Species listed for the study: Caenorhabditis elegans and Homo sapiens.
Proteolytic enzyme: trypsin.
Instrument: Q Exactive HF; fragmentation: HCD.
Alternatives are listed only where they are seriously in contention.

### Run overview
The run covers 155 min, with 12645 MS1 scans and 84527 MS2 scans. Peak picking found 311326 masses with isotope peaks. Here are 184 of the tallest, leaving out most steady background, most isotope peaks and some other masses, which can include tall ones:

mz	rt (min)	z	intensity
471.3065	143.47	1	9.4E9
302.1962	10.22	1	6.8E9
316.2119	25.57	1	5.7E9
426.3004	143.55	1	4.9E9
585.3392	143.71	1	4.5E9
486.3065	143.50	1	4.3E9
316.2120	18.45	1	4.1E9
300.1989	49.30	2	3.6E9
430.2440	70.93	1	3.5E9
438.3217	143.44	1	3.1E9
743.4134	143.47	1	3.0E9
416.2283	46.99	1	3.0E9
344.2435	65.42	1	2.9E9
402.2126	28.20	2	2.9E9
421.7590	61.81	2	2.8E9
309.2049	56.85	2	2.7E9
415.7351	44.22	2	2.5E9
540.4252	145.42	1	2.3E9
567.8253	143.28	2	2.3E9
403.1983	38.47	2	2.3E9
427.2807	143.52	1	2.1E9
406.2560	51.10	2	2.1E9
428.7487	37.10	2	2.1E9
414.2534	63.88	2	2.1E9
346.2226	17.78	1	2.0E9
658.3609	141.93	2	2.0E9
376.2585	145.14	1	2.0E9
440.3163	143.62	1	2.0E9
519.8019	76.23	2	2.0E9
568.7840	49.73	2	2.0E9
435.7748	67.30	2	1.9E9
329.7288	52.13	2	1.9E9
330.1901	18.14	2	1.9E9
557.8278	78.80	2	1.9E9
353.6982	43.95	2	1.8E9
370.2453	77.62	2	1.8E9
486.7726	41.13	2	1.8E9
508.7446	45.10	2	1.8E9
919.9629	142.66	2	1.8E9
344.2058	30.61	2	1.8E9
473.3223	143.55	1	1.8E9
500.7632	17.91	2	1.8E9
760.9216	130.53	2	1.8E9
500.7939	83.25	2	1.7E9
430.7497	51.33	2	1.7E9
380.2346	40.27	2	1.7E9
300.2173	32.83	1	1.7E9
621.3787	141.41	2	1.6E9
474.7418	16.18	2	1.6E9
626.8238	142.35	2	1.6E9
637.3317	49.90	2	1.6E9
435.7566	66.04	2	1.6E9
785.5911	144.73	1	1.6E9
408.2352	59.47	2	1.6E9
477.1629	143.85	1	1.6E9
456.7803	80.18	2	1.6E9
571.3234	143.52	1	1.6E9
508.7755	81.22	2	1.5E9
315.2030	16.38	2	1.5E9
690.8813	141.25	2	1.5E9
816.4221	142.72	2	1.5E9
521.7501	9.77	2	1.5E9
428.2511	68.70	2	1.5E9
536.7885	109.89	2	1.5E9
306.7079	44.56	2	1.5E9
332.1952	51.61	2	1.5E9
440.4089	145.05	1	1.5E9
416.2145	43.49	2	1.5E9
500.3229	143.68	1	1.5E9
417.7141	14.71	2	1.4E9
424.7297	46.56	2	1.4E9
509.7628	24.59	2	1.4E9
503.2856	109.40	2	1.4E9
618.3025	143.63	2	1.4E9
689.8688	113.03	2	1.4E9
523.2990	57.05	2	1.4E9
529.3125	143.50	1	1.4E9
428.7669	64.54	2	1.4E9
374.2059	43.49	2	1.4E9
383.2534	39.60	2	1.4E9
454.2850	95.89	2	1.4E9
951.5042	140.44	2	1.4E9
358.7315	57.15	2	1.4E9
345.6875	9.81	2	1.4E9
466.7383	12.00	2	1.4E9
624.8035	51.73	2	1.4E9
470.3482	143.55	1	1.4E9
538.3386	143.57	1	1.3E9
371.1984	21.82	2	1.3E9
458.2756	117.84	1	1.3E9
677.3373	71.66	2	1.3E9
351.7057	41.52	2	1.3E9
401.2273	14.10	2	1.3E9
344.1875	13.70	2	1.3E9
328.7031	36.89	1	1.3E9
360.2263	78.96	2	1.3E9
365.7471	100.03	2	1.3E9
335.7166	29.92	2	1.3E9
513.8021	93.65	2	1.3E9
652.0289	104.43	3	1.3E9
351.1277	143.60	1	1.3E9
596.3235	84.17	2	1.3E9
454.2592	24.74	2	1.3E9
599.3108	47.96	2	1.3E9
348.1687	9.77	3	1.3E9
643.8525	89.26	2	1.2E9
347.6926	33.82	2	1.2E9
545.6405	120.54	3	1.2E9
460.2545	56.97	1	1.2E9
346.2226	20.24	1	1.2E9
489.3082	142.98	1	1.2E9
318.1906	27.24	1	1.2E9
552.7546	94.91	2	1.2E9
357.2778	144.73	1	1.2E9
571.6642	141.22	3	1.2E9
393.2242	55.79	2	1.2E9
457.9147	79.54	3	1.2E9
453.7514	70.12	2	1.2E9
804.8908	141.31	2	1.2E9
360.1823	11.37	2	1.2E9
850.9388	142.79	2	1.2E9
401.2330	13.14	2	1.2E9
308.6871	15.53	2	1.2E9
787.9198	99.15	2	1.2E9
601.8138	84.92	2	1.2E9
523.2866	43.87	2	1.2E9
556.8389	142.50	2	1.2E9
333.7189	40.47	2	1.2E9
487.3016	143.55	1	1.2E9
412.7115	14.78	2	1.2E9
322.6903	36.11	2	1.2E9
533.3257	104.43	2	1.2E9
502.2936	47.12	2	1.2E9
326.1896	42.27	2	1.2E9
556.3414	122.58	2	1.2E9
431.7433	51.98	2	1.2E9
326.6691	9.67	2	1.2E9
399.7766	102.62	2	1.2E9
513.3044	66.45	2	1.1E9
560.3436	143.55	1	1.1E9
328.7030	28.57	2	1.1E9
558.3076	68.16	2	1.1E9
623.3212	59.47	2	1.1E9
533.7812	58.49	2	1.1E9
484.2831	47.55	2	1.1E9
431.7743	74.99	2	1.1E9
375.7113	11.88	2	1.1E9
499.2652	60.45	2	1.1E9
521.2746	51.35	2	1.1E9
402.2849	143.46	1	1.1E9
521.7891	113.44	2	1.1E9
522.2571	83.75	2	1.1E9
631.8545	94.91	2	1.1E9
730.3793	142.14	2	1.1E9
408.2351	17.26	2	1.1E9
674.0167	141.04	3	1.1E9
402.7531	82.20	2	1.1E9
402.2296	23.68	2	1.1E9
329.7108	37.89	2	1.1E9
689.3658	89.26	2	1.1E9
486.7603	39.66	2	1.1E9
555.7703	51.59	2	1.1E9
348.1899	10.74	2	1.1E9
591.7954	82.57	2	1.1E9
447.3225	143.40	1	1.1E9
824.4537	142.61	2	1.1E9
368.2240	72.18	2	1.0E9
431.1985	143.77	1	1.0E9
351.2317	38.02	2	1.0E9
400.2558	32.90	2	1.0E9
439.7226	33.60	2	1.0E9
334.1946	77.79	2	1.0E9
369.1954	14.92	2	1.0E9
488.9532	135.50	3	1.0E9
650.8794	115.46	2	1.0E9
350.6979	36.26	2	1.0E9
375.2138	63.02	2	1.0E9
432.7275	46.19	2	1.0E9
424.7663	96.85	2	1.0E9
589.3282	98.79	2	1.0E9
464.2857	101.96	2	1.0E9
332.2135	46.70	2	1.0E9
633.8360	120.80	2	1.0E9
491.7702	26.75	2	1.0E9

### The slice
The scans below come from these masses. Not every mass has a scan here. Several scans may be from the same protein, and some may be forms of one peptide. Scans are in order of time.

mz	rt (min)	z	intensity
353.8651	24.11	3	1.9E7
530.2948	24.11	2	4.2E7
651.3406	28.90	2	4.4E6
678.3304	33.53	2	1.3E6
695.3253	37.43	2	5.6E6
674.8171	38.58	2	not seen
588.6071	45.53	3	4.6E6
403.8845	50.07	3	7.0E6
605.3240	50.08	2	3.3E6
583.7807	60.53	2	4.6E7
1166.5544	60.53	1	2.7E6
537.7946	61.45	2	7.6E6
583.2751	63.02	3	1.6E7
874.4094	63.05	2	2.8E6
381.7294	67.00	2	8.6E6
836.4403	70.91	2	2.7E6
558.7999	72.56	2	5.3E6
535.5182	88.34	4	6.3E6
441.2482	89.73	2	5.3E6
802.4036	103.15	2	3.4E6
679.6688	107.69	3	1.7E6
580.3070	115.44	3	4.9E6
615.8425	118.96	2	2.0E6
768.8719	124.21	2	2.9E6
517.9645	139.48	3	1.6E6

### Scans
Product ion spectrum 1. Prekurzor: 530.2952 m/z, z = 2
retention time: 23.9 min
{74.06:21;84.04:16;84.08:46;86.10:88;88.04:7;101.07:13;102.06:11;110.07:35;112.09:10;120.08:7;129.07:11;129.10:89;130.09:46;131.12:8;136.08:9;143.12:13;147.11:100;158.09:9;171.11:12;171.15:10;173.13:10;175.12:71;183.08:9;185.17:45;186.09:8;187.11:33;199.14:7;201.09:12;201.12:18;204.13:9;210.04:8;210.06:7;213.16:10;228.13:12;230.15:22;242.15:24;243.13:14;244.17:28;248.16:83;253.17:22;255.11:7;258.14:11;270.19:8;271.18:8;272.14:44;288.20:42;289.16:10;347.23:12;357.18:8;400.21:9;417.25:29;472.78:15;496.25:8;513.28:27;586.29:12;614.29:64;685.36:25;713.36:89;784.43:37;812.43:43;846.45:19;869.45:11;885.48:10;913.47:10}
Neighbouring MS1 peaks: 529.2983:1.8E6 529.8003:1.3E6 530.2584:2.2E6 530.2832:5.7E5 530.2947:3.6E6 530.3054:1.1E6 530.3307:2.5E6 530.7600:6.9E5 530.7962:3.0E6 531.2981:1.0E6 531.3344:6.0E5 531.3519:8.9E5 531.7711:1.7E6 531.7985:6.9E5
Interpretation: DRDAGVVVTK (secure)
Protein: TAil-Anchored Protein (taap-1, Q21525)
Peak annotations: 147.11 is y1+ | 129.10 is y1-H2O+ | 713.36 is b7+ | 248.16 is y2+ | 614.29 is b6+ | 84.08 is immonium K-NH3 | 130.09 is y1-NH3+ | 272.14 is b2+ | 812.43 is b8+ | 784.43 is a8+ | 685.36 is a7+ | 230.15 is y2-H2O+ | 74.06 is immonium T | 472.78 is y9++ | 586.29 is a6+ | 228.13 is internal AGV | 347.23 is y3+ | 112.09 is immonium R-NH3 | 913.47 is b9+ | 885.48 is a9+ | 357.18 is b7++ | 255.11 is b2-NH3+ | 88.04 is a1+

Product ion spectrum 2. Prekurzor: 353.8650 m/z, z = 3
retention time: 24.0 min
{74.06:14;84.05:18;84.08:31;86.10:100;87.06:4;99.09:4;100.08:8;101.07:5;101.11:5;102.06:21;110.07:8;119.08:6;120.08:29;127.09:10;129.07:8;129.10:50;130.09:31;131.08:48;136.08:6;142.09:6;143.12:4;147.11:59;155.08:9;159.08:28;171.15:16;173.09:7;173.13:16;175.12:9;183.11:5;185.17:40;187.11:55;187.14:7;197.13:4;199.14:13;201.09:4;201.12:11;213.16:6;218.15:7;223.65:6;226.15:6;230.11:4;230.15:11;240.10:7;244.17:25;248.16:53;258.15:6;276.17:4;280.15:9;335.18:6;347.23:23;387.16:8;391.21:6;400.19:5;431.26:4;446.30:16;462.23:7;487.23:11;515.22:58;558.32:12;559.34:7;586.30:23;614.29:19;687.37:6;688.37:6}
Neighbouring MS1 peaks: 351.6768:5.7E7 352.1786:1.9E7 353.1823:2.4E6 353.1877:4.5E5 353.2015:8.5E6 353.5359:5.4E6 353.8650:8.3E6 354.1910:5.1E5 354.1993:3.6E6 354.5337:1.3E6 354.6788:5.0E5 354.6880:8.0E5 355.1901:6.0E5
Same neutral mass as scan 1, in a different charge state and at about the same time. The peaks in common include scan 1's b6+, y1+, y2+ and y3+.
Interpretation: DRDAGVVVTK (secure)
Protein: TAil-Anchored Protein (taap-1, Q21525)
Peak annotations: 147.11 is y1+ | 515.22 is b5+ | 248.16 is y2+ | 129.10 is y1-H2O+ | 84.08 is immonium K-NH3 | 130.09 is y1-NH3+ | 347.23 is y3+ | 586.30 is a6+ | 614.29 is b6+ | 446.30 is y4+ | 74.06 is y1++ | 230.15 is y2-H2O+ | 487.23 is a5+ | 387.16 is b3+ | 223.65 is y4++ | 101.11 is immonium K | 400.19 is internal RDAG

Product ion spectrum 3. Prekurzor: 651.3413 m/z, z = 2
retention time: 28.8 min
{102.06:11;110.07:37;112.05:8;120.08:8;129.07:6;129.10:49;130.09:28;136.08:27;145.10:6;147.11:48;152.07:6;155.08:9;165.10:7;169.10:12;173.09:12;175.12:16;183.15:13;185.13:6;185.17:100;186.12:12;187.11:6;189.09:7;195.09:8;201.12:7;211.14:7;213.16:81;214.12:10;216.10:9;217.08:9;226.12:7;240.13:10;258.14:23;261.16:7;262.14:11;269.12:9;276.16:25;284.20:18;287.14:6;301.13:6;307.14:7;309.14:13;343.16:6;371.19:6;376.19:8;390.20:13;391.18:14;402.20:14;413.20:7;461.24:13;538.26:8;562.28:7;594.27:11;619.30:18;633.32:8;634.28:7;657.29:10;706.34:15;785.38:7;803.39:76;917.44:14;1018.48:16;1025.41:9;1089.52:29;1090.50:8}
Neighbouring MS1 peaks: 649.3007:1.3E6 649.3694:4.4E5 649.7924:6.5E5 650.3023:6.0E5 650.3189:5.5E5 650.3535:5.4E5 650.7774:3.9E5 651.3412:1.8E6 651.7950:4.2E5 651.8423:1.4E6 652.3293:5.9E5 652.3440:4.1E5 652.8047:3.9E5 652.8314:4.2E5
Interpretation: VIATNPSGTAQDK (secure)
Protein: Muscle M-line assembly protein unc-89 (unc-89, O01761)
Peak annotations: 185.17 is a2+ | 213.16 is b2+ | 803.39 is y8+ | 129.10 is y1-H2O+ | 147.11 is y1+ | 1089.52 is y11+ | 130.09 is y1-NH3+ | 619.30 is y6+ | 284.20 is b3+ | 1018.48 is y10+ | 706.34 is y7+ | 917.44 is y9+ | 402.20 is y8++ | 390.20 is y3+ | 461.24 is y4+ | 173.09 is internal AT | 262.14 is y2+ | 216.10 is internal TN | 269.12 is internal ATN-H2O | 155.08 is internal AT-H2O | 785.38 is y8-H2O+ | 562.28 is y5+ | 145.10 is internal AT-CO | 185.13 is internal IA | 287.14 is internal ATN | 343.16 is internal PSGT

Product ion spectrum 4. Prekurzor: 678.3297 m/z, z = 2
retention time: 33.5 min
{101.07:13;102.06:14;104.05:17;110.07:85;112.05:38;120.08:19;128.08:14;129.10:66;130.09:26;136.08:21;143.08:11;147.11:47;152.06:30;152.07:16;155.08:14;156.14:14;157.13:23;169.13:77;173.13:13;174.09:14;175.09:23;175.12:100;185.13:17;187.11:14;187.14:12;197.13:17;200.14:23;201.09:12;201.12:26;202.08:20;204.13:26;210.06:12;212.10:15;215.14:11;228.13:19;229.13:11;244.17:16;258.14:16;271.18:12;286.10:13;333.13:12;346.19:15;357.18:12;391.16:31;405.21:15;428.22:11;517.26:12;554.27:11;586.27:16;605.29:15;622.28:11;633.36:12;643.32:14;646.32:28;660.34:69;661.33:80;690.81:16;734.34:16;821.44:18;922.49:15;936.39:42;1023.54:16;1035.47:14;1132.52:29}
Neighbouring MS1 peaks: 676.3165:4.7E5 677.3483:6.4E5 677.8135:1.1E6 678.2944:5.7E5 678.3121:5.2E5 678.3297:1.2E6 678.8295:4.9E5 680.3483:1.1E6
Interpretation: NSMTTSTSQTGLK (probable)
Protein: Kinesin light chain (klc-2, P46822)
Peak annotations: 129.10 is y1-H2O+ | 147.11 is y1+ | 130.09 is y1-NH3+ | 202.08 is b2+ | 821.44 is y8+ | 104.05 is immonium M | 1023.54 is y10+ | 922.49 is y9+ | 174.09 is a2+ | 101.07 is immonium Q | 633.36 is y6+

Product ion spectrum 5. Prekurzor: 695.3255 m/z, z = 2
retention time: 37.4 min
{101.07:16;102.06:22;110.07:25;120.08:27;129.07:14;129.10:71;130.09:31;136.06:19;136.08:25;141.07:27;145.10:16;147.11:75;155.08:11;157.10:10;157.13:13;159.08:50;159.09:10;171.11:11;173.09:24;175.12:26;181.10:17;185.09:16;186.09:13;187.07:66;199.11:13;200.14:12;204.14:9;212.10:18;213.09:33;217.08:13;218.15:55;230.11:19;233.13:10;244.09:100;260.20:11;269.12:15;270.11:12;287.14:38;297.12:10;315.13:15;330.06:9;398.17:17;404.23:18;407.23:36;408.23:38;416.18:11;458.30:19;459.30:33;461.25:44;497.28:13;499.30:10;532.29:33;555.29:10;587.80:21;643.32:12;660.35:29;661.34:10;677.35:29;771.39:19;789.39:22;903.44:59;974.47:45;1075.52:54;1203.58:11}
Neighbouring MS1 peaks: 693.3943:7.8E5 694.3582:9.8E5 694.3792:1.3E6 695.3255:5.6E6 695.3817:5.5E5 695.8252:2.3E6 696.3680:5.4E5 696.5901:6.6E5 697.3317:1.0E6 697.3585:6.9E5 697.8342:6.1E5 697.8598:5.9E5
Interpretation: GEGATANEQAGWAK (secure)
Protein: Kinesin light chain (klc-2, P46822)
Peak annotations: 244.09 is b3+ | 147.11 is y1+ | 129.10 is y1-H2O+ | 187.07 is b2+ | 903.44 is y8+ | 218.15 is y2+ | 1075.52 is y10+ | 159.08 is a2+ | 974.47 is y9+ | 461.25 is y4+ | 287.14 is a4+ | 532.29 is y5+ | 130.09 is y1-NH3+ | 660.35 is y6+ | 173.09 is internal AT | 789.39 is y7+ | 102.06 is immonium E | 230.11 is internal GAT | 404.23 is y3+ | 212.10 is internal GAT-H2O | 398.17 is b5-H2O+ | 145.10 is internal AT-CO | 101.07 is immonium Q | 315.13 is b4+ | 129.07 is internal GA | 186.09 is internal AN | 643.32 is y6-NH3+ | 200.14 is y2-H2O+ | 1203.58 is y12+ | 416.18 is b5+ | 155.08 is internal AT-H2O | 159.09 is immonium W | 297.12 is b4-H2O+

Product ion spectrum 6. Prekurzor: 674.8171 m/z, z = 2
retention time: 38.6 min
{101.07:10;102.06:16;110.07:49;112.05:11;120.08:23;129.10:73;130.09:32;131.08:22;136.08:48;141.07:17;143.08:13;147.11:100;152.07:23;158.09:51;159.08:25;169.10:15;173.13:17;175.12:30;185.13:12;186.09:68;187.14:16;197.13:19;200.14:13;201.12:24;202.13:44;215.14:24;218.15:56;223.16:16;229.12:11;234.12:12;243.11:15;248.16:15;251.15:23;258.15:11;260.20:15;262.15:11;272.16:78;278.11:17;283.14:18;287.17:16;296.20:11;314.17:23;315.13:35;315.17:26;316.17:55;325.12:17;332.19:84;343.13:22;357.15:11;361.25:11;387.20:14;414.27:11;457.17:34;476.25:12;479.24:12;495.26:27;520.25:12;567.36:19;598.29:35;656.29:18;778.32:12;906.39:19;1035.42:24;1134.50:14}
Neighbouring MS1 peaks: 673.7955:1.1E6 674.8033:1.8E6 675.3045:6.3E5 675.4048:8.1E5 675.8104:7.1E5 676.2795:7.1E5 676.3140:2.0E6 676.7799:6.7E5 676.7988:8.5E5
Interpretation: LTVEQEEEESR (probable)
Protein: Muscle M-line assembly protein unc-89 (unc-89, O01761)
Peak annotations: 158.09 is y1-NH3+ | 175.12 is y1+ | 1035.42 is y8+ | 215.14 is b2+ | 197.13 is b2-H2O+ | 906.39 is y7+ | 187.14 is a2+ | 102.06 is immonium E | 1134.50 is y9+ | 778.32 is y6+ | 262.15 is y2+ | 296.20 is b3-H2O+ | 101.07 is immonium Q

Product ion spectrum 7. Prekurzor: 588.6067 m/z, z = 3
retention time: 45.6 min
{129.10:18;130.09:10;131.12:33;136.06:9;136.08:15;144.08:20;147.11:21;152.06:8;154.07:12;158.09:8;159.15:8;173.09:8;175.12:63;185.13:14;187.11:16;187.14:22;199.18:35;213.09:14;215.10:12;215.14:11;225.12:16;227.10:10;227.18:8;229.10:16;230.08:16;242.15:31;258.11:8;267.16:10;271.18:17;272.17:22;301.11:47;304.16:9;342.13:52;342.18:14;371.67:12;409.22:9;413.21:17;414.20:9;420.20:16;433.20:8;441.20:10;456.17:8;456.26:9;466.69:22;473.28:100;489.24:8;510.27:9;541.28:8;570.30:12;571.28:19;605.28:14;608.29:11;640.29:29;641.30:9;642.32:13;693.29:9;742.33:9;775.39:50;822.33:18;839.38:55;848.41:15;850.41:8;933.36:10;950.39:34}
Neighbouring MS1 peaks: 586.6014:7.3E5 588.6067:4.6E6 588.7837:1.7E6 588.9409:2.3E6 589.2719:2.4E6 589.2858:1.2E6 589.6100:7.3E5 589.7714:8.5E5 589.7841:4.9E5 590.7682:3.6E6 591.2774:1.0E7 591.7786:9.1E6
Interpretation: LQENPEDVPHGEM[Oxidation]PR (secure)
Protein: DNA replication licensing factor mcm-5 (mcm-5, Q21902)
Peak annotations: 175.12 is y1+ | 839.38 is y7+ | 342.13 is internal PED | 775.39 is y7-CH4SO+ | 242.15 is b2+ | 640.29 is y11++ | 272.17 is y2+ | 225.12 is b2-NH3+ | 420.20 is y7++ | 605.28 is y5+ | 371.67 is y6++ | 608.29 is y11-CH4SO++ | 441.20 is internal PEDV | 742.33 is y6+ | 158.09 is y1-NH3+ | 541.28 is y5-CH4SO+ | 456.17 is internal NPED
Apparently also in the isolation window: IIQEEMEER, 2+, precursor 588.78. Ions: 227.18 is b2+ | 304.16 is y2+ | 433.20 is y3+ | 693.29 is y5+ | 822.33 is y6+ | 950.39 is y7+

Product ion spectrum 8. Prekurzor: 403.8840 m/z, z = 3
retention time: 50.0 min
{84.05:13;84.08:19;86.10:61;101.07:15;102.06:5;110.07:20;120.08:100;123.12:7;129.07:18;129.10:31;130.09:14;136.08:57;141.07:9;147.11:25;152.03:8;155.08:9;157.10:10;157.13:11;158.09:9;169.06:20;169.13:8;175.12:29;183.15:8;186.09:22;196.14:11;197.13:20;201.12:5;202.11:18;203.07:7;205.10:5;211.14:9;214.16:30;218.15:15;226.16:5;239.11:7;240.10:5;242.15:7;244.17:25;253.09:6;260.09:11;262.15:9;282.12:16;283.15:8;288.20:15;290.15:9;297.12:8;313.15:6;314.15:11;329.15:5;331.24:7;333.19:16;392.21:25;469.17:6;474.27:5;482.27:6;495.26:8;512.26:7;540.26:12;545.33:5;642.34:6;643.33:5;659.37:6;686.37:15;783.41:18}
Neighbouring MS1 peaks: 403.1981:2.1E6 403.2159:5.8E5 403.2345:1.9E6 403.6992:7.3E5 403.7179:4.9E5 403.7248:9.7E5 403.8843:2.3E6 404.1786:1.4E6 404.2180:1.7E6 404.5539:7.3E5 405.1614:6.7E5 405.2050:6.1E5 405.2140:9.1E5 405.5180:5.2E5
Interpretation: GQQIPGFTHPK (secure)
Protein: TOG domain-containing protein (gcn-1, B3CJ34)
Peak annotations: 120.08 is immonium F | 86.10 is immonium L/I | 129.10 is y1-H2O+ | 214.16 is internal QI-CO | 244.17 is y2+ | 147.11 is y1+ | 392.21 is y7++ | 186.09 is b2+ | 110.07 is immonium H | 169.06 is b2-NH3+ | 84.08 is immonium K-NH3 | 783.41 is y7+ | 686.37 is y6+ | 101.07 is immonium Q | 130.09 is y1-NH3+ | 84.05 is immonium Q-NH3 | 540.26 is internal PGFTH | 314.15 is b3+ | 211.14 is internal IP | 155.08 is internal PG | 158.09 is a2+ | 297.12 is b3-NH3+ | 183.15 is internal IP-CO | 242.15 is internal QI | 239.11 is internal TH | 482.27 is y4+ | 226.16 is y2-H2O+

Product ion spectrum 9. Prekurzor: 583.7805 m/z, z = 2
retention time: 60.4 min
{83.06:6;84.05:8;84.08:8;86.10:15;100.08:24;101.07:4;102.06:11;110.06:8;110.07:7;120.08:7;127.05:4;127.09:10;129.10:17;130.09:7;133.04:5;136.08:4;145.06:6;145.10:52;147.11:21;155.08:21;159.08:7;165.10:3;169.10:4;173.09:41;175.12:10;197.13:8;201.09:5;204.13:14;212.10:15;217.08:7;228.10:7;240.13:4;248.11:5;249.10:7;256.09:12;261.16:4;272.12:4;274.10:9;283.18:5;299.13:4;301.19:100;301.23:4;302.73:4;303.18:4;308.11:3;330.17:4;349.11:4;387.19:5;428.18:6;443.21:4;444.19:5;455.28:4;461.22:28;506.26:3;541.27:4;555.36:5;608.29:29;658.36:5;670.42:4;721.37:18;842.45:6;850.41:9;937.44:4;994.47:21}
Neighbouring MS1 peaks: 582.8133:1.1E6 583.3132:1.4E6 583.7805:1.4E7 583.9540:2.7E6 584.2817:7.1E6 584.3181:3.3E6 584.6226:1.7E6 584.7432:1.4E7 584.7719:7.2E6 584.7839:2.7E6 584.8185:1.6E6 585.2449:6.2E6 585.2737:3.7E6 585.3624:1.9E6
Interpretation: ATGSEIFC[Carbamidomethyl]PGK (secure)
Protein: ET module (gfi-1, Q94246)
Peak annotations: 301.19 is y3+ | 145.10 is a2+ | 173.09 is b2+ | 608.29 is y5+ | 461.22 is y4+ | 155.08 is b2-H2O+ | 994.47 is y9+ | 147.11 is y1+ | 721.37 is y6+ | 129.10 is y1-H2O+ | 86.10 is immonium L/I | 212.10 is b3-H2O+ | 204.13 is y2+ | 256.09 is internal GSE-H2O | 102.06 is immonium E | 850.41 is y7+ | 274.10 is internal GSE | 84.08 is immonium K-NH3 | 84.05 is immonium E-H2O | 120.08 is immonium F | 159.08 is internal TG | 217.08 is internal SE | 130.09 is y1-NH3+ | 428.18 is b5-H2O+ | 145.06 is internal GS | 444.19 is y4-NH3+ | 283.18 is y3-H2O+ | 133.04 is immonium C(cam) | 387.19 is internal GSEI | 937.44 is y8+ | 299.13 is b4-H2O+ | 127.05 is internal GS-H2O | 443.21 is y4-H2O+ | 261.16 is internal IF | 541.27 is b6-H2O+ | 330.17 is internal SEI | 308.11 is internal FC[Carbamidomethyl]

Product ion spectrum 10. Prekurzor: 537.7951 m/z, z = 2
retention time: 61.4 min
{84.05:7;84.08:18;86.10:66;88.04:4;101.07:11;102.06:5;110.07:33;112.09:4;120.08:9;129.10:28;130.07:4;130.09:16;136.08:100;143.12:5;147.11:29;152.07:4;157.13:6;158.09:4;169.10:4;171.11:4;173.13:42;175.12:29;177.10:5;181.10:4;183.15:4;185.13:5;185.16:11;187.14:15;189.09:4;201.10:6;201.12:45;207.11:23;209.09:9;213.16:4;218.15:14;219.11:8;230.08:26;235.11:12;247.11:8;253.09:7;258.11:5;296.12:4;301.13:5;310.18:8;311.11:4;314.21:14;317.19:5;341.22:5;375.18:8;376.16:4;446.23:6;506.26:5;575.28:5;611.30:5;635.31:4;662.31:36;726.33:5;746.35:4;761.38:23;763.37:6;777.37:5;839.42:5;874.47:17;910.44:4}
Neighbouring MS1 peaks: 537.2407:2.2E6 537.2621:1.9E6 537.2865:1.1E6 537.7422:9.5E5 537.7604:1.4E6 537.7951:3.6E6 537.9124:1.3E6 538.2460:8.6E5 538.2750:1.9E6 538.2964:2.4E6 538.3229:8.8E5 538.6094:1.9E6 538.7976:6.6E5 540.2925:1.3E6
Interpretation: SLLVSEEAAR (secure)
Protein: TOG domain-containing protein (gcn-1, B3CJ34)
Peak annotations: 86.10 is immonium L/I | 201.12 is b2+ | 173.13 is a2+ | 662.31 is y6+ | 175.12 is y1+ | 761.38 is y7+ | 874.47 is y8+ | 314.21 is b3+ | 84.05 is immonium E-H2O | 446.23 is y4+ | 102.06 is immonium E | 575.28 is y5+ | 317.19 is y3+ | 158.09 is y1-NH3+ | 112.09 is immonium R-NH3

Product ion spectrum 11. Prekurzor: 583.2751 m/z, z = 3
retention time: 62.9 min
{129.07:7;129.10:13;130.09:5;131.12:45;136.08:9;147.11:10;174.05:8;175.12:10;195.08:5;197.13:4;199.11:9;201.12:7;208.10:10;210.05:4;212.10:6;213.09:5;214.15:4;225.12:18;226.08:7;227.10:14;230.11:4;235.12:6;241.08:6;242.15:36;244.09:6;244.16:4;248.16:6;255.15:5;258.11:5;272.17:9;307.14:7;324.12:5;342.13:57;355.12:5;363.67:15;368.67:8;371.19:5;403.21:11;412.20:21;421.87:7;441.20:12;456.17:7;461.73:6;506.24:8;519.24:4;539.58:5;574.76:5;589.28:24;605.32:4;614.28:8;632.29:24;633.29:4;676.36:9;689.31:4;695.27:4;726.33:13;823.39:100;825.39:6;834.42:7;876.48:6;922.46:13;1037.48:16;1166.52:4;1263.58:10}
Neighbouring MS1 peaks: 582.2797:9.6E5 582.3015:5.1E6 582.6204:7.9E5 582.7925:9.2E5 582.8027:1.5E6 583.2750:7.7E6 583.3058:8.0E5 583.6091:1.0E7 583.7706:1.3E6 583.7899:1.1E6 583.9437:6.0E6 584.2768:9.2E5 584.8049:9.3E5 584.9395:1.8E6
Against scan 7, this peptide measures about 15.99 Da lighter. Recurring here: scan 7's b2+, y1+ and y2+. Shifted by that mass, divided by the ion's charge: scan 7's y5+ to 589.28, y6+ to 726.33, y6++ to 363.67, y7+ to 823.39, y7++ to 412.20.
Interpretation: LQENPEDVPHGEMPR (secure)
Protein: DNA replication licensing factor mcm-5 (mcm-5, Q21902)
Peak annotations: 823.39 is y7+ | 342.13 is internal PED | 242.15 is b2+ | 589.28 is y5+ | 632.29 is y11++ | 412.20 is y7++ | 225.12 is b2-NH3+ | 1037.48 is y9+ | 363.67 is y6++ | 227.10 is internal PE | 922.46 is y8+ | 726.33 is y6+ | 441.20 is internal PEDV | 175.12 is y1+ | 1263.58 is y11+ | 199.11 is internal PE-CO | 272.17 is y2+ | 456.17 is internal NPED | 226.08 is internal EN-H2O | 244.09 is internal EN | 235.12 is internal PH | 212.10 is internal NP | 461.73 is y8++ | 371.19 is b3+ | 255.15 is y2-NH3+ | 574.76 is y10-H2O++ | 258.11 is internal QE | 324.12 is internal PED-H2O | 519.24 is y9++ | 1166.52 is y10+ | 689.31 is y12++ | 230.11 is internal QE-CO | 214.15 is a2+ | 197.13 is internal VP

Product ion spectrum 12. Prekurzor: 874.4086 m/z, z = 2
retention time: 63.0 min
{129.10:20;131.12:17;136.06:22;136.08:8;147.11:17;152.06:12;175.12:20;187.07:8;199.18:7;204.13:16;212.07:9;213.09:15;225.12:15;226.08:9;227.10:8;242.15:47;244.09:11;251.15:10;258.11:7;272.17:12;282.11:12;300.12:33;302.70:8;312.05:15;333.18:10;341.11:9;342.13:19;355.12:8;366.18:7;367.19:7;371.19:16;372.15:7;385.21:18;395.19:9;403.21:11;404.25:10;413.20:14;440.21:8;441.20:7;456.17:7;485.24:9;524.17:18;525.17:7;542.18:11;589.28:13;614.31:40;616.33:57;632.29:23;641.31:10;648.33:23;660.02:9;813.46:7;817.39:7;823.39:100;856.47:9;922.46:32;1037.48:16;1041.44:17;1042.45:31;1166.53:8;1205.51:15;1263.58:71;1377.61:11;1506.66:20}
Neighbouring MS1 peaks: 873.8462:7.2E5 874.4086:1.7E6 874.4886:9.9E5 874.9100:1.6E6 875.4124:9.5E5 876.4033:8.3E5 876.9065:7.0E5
Same neutral mass as scan 11, in a different charge state and at about the same time. Shared peaks include scan 11's y2+, y5+, y7+, y8+, y9+, y10+, y11+ and y11++.
Interpretation: LQENPEDVPHGEMPR (secure)
Protein: DNA replication licensing factor mcm-5 (mcm-5, Q21902)
Peak annotations: 823.39 is y7+ | 1263.58 is y11+ | 242.15 is b2+ | 922.46 is y8+ | 632.29 is y11++ | 175.12 is y1+ | 1506.66 is y13+ | 342.13 is internal PED | 371.19 is b3+ | 1037.48 is y9+ | 225.12 is b2-NH3+ | 589.28 is y5+ | 272.17 is y2+ | 1377.61 is y12+ | 403.21 is y3+ | 485.24 is b4+ | 1166.53 is y10+ | 456.17 is internal NPED

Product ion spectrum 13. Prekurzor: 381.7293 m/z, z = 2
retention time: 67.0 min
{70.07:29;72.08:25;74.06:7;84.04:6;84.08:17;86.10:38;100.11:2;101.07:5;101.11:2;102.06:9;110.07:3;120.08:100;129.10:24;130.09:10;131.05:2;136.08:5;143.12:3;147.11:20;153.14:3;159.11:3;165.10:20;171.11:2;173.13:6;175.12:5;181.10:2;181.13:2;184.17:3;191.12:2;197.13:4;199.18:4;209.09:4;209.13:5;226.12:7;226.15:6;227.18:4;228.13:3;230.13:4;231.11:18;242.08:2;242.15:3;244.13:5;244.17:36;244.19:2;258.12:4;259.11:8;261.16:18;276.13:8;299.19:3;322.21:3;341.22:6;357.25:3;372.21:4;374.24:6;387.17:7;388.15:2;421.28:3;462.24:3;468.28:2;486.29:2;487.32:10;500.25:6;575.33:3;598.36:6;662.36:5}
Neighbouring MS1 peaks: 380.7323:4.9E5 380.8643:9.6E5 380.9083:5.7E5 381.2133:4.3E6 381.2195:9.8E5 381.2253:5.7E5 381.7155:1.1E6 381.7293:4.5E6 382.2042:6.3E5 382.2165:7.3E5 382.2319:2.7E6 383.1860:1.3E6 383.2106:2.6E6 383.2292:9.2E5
Interpretation: FQIGGLK (outside chance)
Protein: Muscle M-line assembly protein unc-89 (unc-89, O01761), if the peptide is right
Peak annotations: 120.08 is immonium F | 86.10 is immonium L/I | 244.17 is y5++ | 129.10 is y1-H2O+ | 147.11 is y1+ | 84.08 is immonium K-NH3 | 487.32 is y5+ | 130.09 is y1-NH3+ | 276.13 is b2+ | 259.11 is b2-NH3+ | 598.36 is y6-NH3+ | 84.04 is immonium Q-NH3 | 341.22 is internal IGGL | 374.24 is y4+ | 101.07 is immonium Q | 258.12 is b2-H2O+ | 242.15 is internal QI | 228.13 is internal IGG | 143.12 is internal IG-CO | 171.11 is internal IG | 101.11 is immonium K

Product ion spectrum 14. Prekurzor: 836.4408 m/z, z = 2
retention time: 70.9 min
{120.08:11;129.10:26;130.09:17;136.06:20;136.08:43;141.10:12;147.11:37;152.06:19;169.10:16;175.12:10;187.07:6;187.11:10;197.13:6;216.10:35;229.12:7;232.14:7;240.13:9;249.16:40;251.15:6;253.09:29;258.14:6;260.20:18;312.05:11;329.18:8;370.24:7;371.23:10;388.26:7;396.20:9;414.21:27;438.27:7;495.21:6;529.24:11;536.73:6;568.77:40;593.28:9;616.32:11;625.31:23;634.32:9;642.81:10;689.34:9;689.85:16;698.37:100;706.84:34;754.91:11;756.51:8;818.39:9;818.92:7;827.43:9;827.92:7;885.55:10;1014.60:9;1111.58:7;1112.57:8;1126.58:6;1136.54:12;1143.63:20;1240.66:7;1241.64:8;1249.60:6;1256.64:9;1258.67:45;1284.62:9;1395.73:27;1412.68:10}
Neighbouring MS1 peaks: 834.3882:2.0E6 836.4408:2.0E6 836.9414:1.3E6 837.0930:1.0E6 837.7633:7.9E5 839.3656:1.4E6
Interpretation: YIHDEEERLVQLK (secure)
Protein: Prolyl 4-hydroxylase subunit alpha-1 (dpy-18, Q10576)
Peak annotations: 698.37 is y11++ | 1258.67 is y10+ | 136.08 is immonium Y | 249.16 is a2+ | 147.11 is y1+ | 706.84 is b11++ | 253.09 is internal HD | 414.21 is b3+ | 1395.73 is y11+ | 129.10 is y1-H2O+ | 1143.63 is y9+ | 260.20 is y2+ | 130.09 is y1-NH3+ | 689.85 is y11-NH3++ | 529.24 is b4+ | 754.91 is y12++ | 885.55 is y7+ | 1412.68 is b11+ | 371.23 is y3-NH3+ | 642.81 is b10++ | 1284.62 is b10+ | 827.43 is precursor-H2O++ | 593.28 is b9++ | 1014.60 is y8+ | 396.20 is b3-H2O+ | 1241.64 is y10-NH3+ | 756.51 is y6+ | 370.24 is y6-NH3++ | 827.92 is precursor-NH3++ | 388.26 is y3+ | 1240.66 is y10-H2O+ | 251.15 is internal IH | 536.73 is b8++

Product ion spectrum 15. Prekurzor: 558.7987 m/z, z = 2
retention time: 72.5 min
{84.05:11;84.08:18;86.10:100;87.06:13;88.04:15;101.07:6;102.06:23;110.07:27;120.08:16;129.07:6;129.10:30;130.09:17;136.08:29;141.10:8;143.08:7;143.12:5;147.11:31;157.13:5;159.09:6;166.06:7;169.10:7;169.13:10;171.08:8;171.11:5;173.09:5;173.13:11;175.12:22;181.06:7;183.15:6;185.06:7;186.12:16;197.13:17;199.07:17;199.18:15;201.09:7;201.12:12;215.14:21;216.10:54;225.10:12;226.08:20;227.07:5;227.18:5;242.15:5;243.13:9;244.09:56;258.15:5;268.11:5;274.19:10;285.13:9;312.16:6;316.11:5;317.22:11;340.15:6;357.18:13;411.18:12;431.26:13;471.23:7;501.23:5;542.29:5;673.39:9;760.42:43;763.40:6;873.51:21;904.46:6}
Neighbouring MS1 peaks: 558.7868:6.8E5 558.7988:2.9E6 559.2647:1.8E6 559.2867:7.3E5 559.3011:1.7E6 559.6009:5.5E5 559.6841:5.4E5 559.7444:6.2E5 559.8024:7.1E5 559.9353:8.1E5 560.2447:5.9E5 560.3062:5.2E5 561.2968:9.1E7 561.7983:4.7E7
Interpretation: NEISIENGLK (secure)
Protein: Prolyl 4-hydroxylase subunit alpha-1 (dpy-18, Q10576)
Peak annotations: 86.10 is immonium L/I | 244.09 is b2+ | 216.10 is a2+ | 760.42 is y7+ | 147.11 is y1+ | 129.10 is y1-H2O+ | 102.06 is immonium E | 873.51 is y8+ | 215.14 is internal EI-CO | 226.08 is b2-H2O+ | 84.08 is immonium K-NH3 | 130.09 is y1-NH3+ | 357.18 is b3+ | 87.06 is a1+ | 431.26 is y4+ | 201.12 is internal IS | 84.05 is immonium E-H2O | 173.13 is internal IS-CO | 317.22 is y3+ | 673.39 is y6+ | 243.13 is internal EI | 340.15 is b3-NH3+ | 227.07 is b2-NH3+ | 171.11 is internal GL | 542.29 is y5-H2O+ | 143.12 is internal GL-CO

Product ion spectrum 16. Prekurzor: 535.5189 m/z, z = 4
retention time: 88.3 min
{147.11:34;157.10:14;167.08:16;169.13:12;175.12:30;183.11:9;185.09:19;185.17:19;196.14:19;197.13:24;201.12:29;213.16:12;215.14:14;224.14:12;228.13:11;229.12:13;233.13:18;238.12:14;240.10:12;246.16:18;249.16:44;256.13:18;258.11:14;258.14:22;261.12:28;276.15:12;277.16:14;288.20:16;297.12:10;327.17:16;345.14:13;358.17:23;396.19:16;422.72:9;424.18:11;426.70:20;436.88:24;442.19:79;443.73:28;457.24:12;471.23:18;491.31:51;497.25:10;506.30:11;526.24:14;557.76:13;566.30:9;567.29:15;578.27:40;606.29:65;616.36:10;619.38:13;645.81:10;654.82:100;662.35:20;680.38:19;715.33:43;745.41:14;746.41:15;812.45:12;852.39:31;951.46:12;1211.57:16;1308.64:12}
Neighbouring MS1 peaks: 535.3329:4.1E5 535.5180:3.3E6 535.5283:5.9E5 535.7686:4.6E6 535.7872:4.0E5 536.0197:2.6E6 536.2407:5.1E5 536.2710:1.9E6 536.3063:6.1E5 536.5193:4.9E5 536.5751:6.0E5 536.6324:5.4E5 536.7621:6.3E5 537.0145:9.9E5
Interpretation: LYPSAADIPPYVHHGTMNR (secure)
Protein: TAil-Anchored Protein (taap-1, Q21525)
Peak annotations: 654.82 is y11++ | 442.19 is internal PSAAD | 606.29 is y10++ | 249.16 is a2+ | 715.33 is y6+ | 578.27 is y5+ | 852.39 is y7+ | 175.12 is y1+ | 436.88 is y11+++ | 358.17 is y6++ | 426.70 is y7++ | 256.13 is internal PSA | 327.17 is internal PSAA | 1211.57 is y10+ | 238.12 is internal PSA-H2O | 258.11 is internal AAD | 277.16 is b2+ | 345.14 is internal SAAD | 557.76 is y9++ | 951.46 is y8+ | 1308.64 is y11+ | 457.24 is internal PPYV | 497.25 is internal PYVH | 645.81 is y11-H2O++

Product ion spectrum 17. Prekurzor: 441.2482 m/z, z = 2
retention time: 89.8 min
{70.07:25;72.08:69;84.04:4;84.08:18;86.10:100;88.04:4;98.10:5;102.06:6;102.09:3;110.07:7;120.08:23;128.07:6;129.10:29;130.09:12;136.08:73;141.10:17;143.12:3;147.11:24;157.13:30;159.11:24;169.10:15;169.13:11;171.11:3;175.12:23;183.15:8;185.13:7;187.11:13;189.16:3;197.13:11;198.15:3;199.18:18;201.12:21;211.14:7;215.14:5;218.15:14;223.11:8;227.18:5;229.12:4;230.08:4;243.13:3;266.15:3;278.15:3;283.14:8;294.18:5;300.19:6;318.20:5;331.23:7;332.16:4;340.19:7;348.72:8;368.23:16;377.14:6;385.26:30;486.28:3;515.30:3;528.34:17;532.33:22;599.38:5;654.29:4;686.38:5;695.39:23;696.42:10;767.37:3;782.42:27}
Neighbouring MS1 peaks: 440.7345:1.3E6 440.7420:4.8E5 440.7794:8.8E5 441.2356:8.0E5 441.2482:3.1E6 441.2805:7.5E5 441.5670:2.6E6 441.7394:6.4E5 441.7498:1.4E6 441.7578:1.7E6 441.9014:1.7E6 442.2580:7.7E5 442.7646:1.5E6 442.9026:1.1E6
Interpretation: VSYFPIR (secure)
Protein: Probable glutathione S-transferase 7 (gst-7, P91253)
Peak annotations: 86.10 is immonium L/I | 136.08 is immonium Y | 72.08 is immonium V | 385.26 is y3+ | 782.42 is y6+ | 70.07 is immonium P | 159.11 is a2+ | 120.08 is immonium F | 175.12 is y1+ | 695.39 is y5+ | 532.33 is y4+ | 368.23 is y3-NH3+ | 169.10 is b2-H2O+ | 187.11 is b2+ | 183.15 is internal PI-CO | 211.14 is internal PI | 332.16 is b3-H2O+ | 515.30 is y4-NH3+

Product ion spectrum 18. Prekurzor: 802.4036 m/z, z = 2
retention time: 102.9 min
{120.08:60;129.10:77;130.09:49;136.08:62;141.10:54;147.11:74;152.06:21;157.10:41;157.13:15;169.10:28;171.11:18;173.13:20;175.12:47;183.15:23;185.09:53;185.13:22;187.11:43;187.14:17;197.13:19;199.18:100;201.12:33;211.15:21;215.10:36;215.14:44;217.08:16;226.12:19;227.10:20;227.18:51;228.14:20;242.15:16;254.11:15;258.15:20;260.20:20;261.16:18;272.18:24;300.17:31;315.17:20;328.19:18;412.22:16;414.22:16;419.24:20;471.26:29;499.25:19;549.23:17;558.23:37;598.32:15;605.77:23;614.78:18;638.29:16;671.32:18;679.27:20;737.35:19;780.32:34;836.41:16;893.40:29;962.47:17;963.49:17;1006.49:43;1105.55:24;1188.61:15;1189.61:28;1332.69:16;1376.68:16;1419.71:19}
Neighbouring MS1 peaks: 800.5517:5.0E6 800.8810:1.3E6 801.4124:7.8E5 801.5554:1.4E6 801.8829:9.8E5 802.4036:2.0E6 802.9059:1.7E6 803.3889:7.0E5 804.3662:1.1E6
Interpretation: SPSGGLVLLTC[Carbamidomethyl]EENK (secure)
Protein: ET module (gfi-1, Q94246)
Peak annotations: 129.10 is y1-H2O+ | 147.11 is y1+ | 185.09 is b2+ | 130.09 is y1-NH3+ | 1006.49 is y8+ | 157.10 is a2+ | 780.32 is y6+ | 893.40 is y7+ | 1105.55 is y9+ | 679.27 is y5+ | 228.14 is internal GGL | 315.17 is internal SGGL | 1419.71 is y13+ | 499.25 is b6+ | 261.16 is y2+ | 1332.69 is y12+ | 412.22 is internal PSGGL | 254.11 is b3-H2O+ | 598.32 is b7+

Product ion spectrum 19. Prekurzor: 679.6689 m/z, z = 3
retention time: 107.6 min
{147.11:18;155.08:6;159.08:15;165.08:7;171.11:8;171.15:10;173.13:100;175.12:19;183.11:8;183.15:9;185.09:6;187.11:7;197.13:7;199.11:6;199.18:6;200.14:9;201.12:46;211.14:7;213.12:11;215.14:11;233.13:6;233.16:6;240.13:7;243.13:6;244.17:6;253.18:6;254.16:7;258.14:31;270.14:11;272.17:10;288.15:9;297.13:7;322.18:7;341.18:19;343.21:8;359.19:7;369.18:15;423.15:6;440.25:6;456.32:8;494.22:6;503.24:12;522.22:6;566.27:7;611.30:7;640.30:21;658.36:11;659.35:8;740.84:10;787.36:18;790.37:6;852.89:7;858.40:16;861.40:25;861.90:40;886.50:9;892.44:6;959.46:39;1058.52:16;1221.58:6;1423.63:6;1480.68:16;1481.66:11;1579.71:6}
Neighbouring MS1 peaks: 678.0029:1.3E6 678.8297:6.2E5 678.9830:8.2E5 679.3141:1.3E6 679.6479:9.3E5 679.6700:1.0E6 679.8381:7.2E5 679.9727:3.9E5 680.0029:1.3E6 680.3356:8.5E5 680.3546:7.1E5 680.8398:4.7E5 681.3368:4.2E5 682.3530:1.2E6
Interpretation: TVSAVVGSDYVTAFHC[Carbamidomethyl]APR (secure)
Protein: ET module (gfi-1, Q94246)
Peak annotations: 173.13 is a2+ | 201.12 is b2+ | 959.46 is y8+ | 258.14 is internal VSA | 640.30 is y5+ | 341.18 is b4-H2O+ | 175.12 is y1+ | 787.36 is y6+ | 1480.68 is y13+ | 1058.52 is y9+ | 858.40 is y7+ | 159.08 is internal SA | 503.24 is y4+ | 270.14 is b3-H2O+ | 740.84 is y13++ | 272.17 is y2+ | 288.15 is b3+ | 171.11 is internal AV | 343.21 is y3+ | 183.11 is b2-H2O+ | 187.11 is internal VS | 611.30 is y10++ | 359.19 is b4+ | 240.13 is internal VSA-H2O | 423.15 is internal GSDY | 440.25 is b5-H2O+ | 1579.71 is y14+ | 1221.58 is y10+ | 790.37 is y14++ | 1423.63 is y12+

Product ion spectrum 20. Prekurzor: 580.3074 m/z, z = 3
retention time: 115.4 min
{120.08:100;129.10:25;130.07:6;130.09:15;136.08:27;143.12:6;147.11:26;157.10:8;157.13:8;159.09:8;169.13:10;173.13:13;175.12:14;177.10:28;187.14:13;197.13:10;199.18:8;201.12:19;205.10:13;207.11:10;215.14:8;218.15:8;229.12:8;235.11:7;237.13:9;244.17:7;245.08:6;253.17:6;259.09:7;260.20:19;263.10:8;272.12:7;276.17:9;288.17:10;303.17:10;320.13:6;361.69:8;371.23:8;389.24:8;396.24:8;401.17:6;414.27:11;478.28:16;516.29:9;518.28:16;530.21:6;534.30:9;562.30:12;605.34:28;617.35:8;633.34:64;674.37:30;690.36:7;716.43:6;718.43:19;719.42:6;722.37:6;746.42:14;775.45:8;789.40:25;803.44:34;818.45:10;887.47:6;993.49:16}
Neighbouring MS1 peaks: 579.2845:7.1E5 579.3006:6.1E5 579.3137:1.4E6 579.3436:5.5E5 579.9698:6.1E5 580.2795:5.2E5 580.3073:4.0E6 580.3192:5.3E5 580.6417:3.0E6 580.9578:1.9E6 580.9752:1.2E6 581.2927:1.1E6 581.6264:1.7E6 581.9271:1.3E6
Interpretation: IREYAIGFDGVEELK (secure)
Protein: J domain-containing protein (dnj-23, Q22751)
Peak annotations: 120.08 is immonium F | 633.34 is b5+ | 803.44 is b7+ | 674.37 is y6+ | 177.10 is internal GF-CO | 605.34 is a5+ | 136.08 is immonium Y | 147.11 is y1+ | 789.40 is y7+ | 129.10 is y1-H2O+ | 201.12 is internal VE-CO | 260.20 is y2+ | 718.43 is a6+ | 993.49 is y9+ | 518.28 is y4+ | 130.09 is y1-NH3+ | 746.42 is b6+ | 205.10 is internal GF | 562.30 is b4+ | 207.11 is internal YA-CO | 534.30 is a4+ | 775.45 is a7+ | 263.10 is internal FD | 229.12 is internal VE | 371.23 is y3-H2O+ | 617.35 is y5+ | 389.24 is y3+ | 157.10 is internal GV | 259.09 is internal EE | 235.11 is internal YA | 272.12 is internal DGV | 401.17 is internal DGVE | 253.17 is b2-NH3+ | 320.13 is internal GFD

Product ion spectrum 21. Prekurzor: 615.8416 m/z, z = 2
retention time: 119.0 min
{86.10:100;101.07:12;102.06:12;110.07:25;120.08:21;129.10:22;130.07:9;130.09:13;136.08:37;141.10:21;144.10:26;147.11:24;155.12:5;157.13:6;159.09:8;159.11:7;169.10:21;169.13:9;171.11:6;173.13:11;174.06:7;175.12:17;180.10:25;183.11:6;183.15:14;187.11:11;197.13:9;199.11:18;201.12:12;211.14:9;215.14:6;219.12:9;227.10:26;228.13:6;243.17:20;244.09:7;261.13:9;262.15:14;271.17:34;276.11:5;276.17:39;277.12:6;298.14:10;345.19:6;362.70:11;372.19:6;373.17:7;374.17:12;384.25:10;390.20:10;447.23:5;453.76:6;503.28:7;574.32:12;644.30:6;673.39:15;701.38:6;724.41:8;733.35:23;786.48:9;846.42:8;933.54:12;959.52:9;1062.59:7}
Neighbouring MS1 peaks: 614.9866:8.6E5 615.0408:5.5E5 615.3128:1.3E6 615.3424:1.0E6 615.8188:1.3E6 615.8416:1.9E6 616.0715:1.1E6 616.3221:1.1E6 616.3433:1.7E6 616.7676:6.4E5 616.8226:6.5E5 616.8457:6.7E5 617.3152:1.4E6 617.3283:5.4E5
Interpretation: APEFIVALQDK (secure)
Protein: Muscle M-line assembly protein unc-89 (unc-89, O01761)
Peak annotations: 86.10 is immonium L/I | 147.11 is y1+ | 129.10 is y1-H2O+ | 120.08 is immonium F | 169.10 is b2+ | 141.10 is a2+ | 673.39 is y6+ | 130.09 is y1-NH3+ | 374.17 is internal PEF | 574.32 is y5+ | 933.54 is y8+ | 101.07 is immonium Q | 102.06 is immonium E | 298.14 is b3+ | 390.20 is y3+ | 786.48 is y7+ | 503.28 is y4+ | 1062.59 is y9+ | 373.17 is y3-NH3+ | 372.19 is y3-H2O+

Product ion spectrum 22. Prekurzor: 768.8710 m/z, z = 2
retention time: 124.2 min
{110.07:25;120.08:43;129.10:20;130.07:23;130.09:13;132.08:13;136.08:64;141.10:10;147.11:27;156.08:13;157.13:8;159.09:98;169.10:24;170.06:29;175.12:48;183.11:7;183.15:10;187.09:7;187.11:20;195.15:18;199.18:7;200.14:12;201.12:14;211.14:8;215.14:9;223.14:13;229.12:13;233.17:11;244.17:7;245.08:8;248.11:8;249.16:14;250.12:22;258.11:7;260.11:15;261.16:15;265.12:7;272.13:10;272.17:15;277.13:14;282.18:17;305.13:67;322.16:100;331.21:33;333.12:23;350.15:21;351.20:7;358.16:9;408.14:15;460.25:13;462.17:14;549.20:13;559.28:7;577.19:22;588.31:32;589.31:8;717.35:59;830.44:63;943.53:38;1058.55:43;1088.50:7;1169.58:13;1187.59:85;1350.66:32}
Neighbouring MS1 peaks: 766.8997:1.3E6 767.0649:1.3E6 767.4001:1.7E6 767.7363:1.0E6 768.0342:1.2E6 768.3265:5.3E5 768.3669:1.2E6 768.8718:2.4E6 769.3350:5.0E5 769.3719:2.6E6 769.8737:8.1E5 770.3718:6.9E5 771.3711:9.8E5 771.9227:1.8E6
Interpretation: WYEDLLEQEGVR (secure)
Protein: Prolyl 4-hydroxylase subunit alpha-1 (dpy-18, Q10576)
Peak annotations: 322.16 is a2+ | 159.09 is immonium W | 1187.59 is y10+ | 136.08 is immonium Y | 830.44 is y7+ | 717.35 is y6+ | 175.12 is y1+ | 1058.55 is y9+ | 943.53 is y8+ | 331.21 is y3+ | 588.31 is y5+ | 1350.66 is y11+ | 350.15 is b2+ | 408.14 is internal YED | 201.12 is internal DL-CO | 229.12 is internal DL | 1169.58 is y10-H2O+ | 460.25 is y4+ | 358.16 is internal EDL | 245.08 is internal ED | 258.11 is internal EQ

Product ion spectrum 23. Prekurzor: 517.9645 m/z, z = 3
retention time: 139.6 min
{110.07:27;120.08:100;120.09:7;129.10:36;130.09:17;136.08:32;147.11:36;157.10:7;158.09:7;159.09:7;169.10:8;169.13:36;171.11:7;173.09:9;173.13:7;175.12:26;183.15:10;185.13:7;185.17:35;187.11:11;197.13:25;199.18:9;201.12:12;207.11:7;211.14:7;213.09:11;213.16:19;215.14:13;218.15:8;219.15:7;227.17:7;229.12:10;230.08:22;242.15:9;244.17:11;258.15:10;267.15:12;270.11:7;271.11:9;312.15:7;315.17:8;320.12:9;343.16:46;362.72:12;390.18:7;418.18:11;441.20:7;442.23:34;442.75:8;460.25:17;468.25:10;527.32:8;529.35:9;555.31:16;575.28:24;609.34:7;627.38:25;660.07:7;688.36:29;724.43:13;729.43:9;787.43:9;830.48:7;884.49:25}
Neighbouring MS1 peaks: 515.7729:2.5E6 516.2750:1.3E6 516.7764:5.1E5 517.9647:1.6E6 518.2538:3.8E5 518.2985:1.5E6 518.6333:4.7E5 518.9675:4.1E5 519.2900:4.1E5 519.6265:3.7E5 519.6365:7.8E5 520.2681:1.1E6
Interpretation: VINDILPVLDANQK (secure)
Protein: TOG domain-containing protein (gcn-1, B3CJ34)
Peak annotations: 343.16 is internal IND | 147.11 is y1+ | 129.10 is y1-H2O+ | 185.17 is a2+ | 442.23 is b4+ | 688.36 is y6+ | 884.49 is y8+ | 575.28 is y5+ | 213.16 is b2+ | 130.09 is y1-NH3+ | 460.25 is y4+ | 555.31 is b5+ | 258.15 is y2-NH3+ | 787.43 is y7+ | 527.32 is a5+ | 442.75 is y8++

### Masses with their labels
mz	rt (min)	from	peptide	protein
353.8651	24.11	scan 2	DRDAGVVVTK	taap-1
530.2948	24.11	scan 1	DRDAGVVVTK	taap-1
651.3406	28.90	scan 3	VIATNPSGTAQDK	unc-89
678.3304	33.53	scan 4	NSMTTSTSQTGLK	klc-2
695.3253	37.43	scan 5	GEGATANEQAGWAK	klc-2
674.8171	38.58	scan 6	LTVEQEEEESR	unc-89
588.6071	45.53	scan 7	LQENPEDVPHGEM[Oxidation]PR	mcm-5
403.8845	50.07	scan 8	GQQIPGFTHPK	gcn-1
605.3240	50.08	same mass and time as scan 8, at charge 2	GQQIPGFTHPK	gcn-1
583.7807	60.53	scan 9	ATGSEIFC[Carbamidomethyl]PGK	gfi-1
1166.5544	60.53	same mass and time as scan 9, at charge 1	ATGSEIFC[Carbamidomethyl]PGK	gfi-1
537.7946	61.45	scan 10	SLLVSEEAAR	gcn-1
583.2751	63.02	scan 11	LQENPEDVPHGEMPR	mcm-5
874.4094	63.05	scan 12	LQENPEDVPHGEMPR	mcm-5
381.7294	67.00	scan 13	FQIGGLK (only a guess)	unc-89, if the peptide is right
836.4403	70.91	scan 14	YIHDEEERLVQLK	dpy-18
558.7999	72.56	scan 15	NEISIENGLK	dpy-18
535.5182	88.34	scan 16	LYPSAADIPPYVHHGTMNR	taap-1
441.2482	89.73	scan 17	VSYFPIR	gst-7
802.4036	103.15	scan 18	SPSGGLVLLTC[Carbamidomethyl]EENK	gfi-1
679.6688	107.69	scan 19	TVSAVVGSDYVTAFHC[Carbamidomethyl]APR	gfi-1
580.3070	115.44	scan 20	IREYAIGFDGVEELK	dnj-23
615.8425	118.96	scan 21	APEFIVALQDK	unc-89
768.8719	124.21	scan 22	WYEDLLEQEGVR	dpy-18
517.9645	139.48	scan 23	VINDILPVLDANQK	gcn-1

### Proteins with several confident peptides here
- Scans 1, 2 and 16: 2 peptides of TAil-Anchored Protein (taap-1, Q21525). These scans cover residues 98-116 and 151-160 of its 161 residues.
- Scans 3, 6 and 21: 3 peptides of Muscle M-line assembly protein unc-89 (unc-89, O01761). These scans cover residues 933-943, 2993-3003 and 5774-5786 of its 8081 residues. Scan 13 may belong here too.
- Scans 4 and 5: 2 peptides of Kinesin light chain (klc-2, P46822). These scans cover residues 433-446 and 517-529 of its 540 residues.
- Scans 8, 10 and 23: 3 peptides of TOG domain-containing protein (gcn-1, B3CJ34). These scans cover residues 868-877, 1933-1946 and 2213-2223 of its 2634 residues.
- Scans 9, 18 and 19: 3 peptides of ET module (gfi-1, Q94246). These scans cover residues 56-70, 738-756 and 1503-1513 of its 2153 residues.
- Scans 14, 15 and 22: 3 peptides of Prolyl 4-hydroxylase subunit alpha-1 (dpy-18, Q10576). These scans cover residues 42-54, 64-73 and 246-257 of its 559 residues.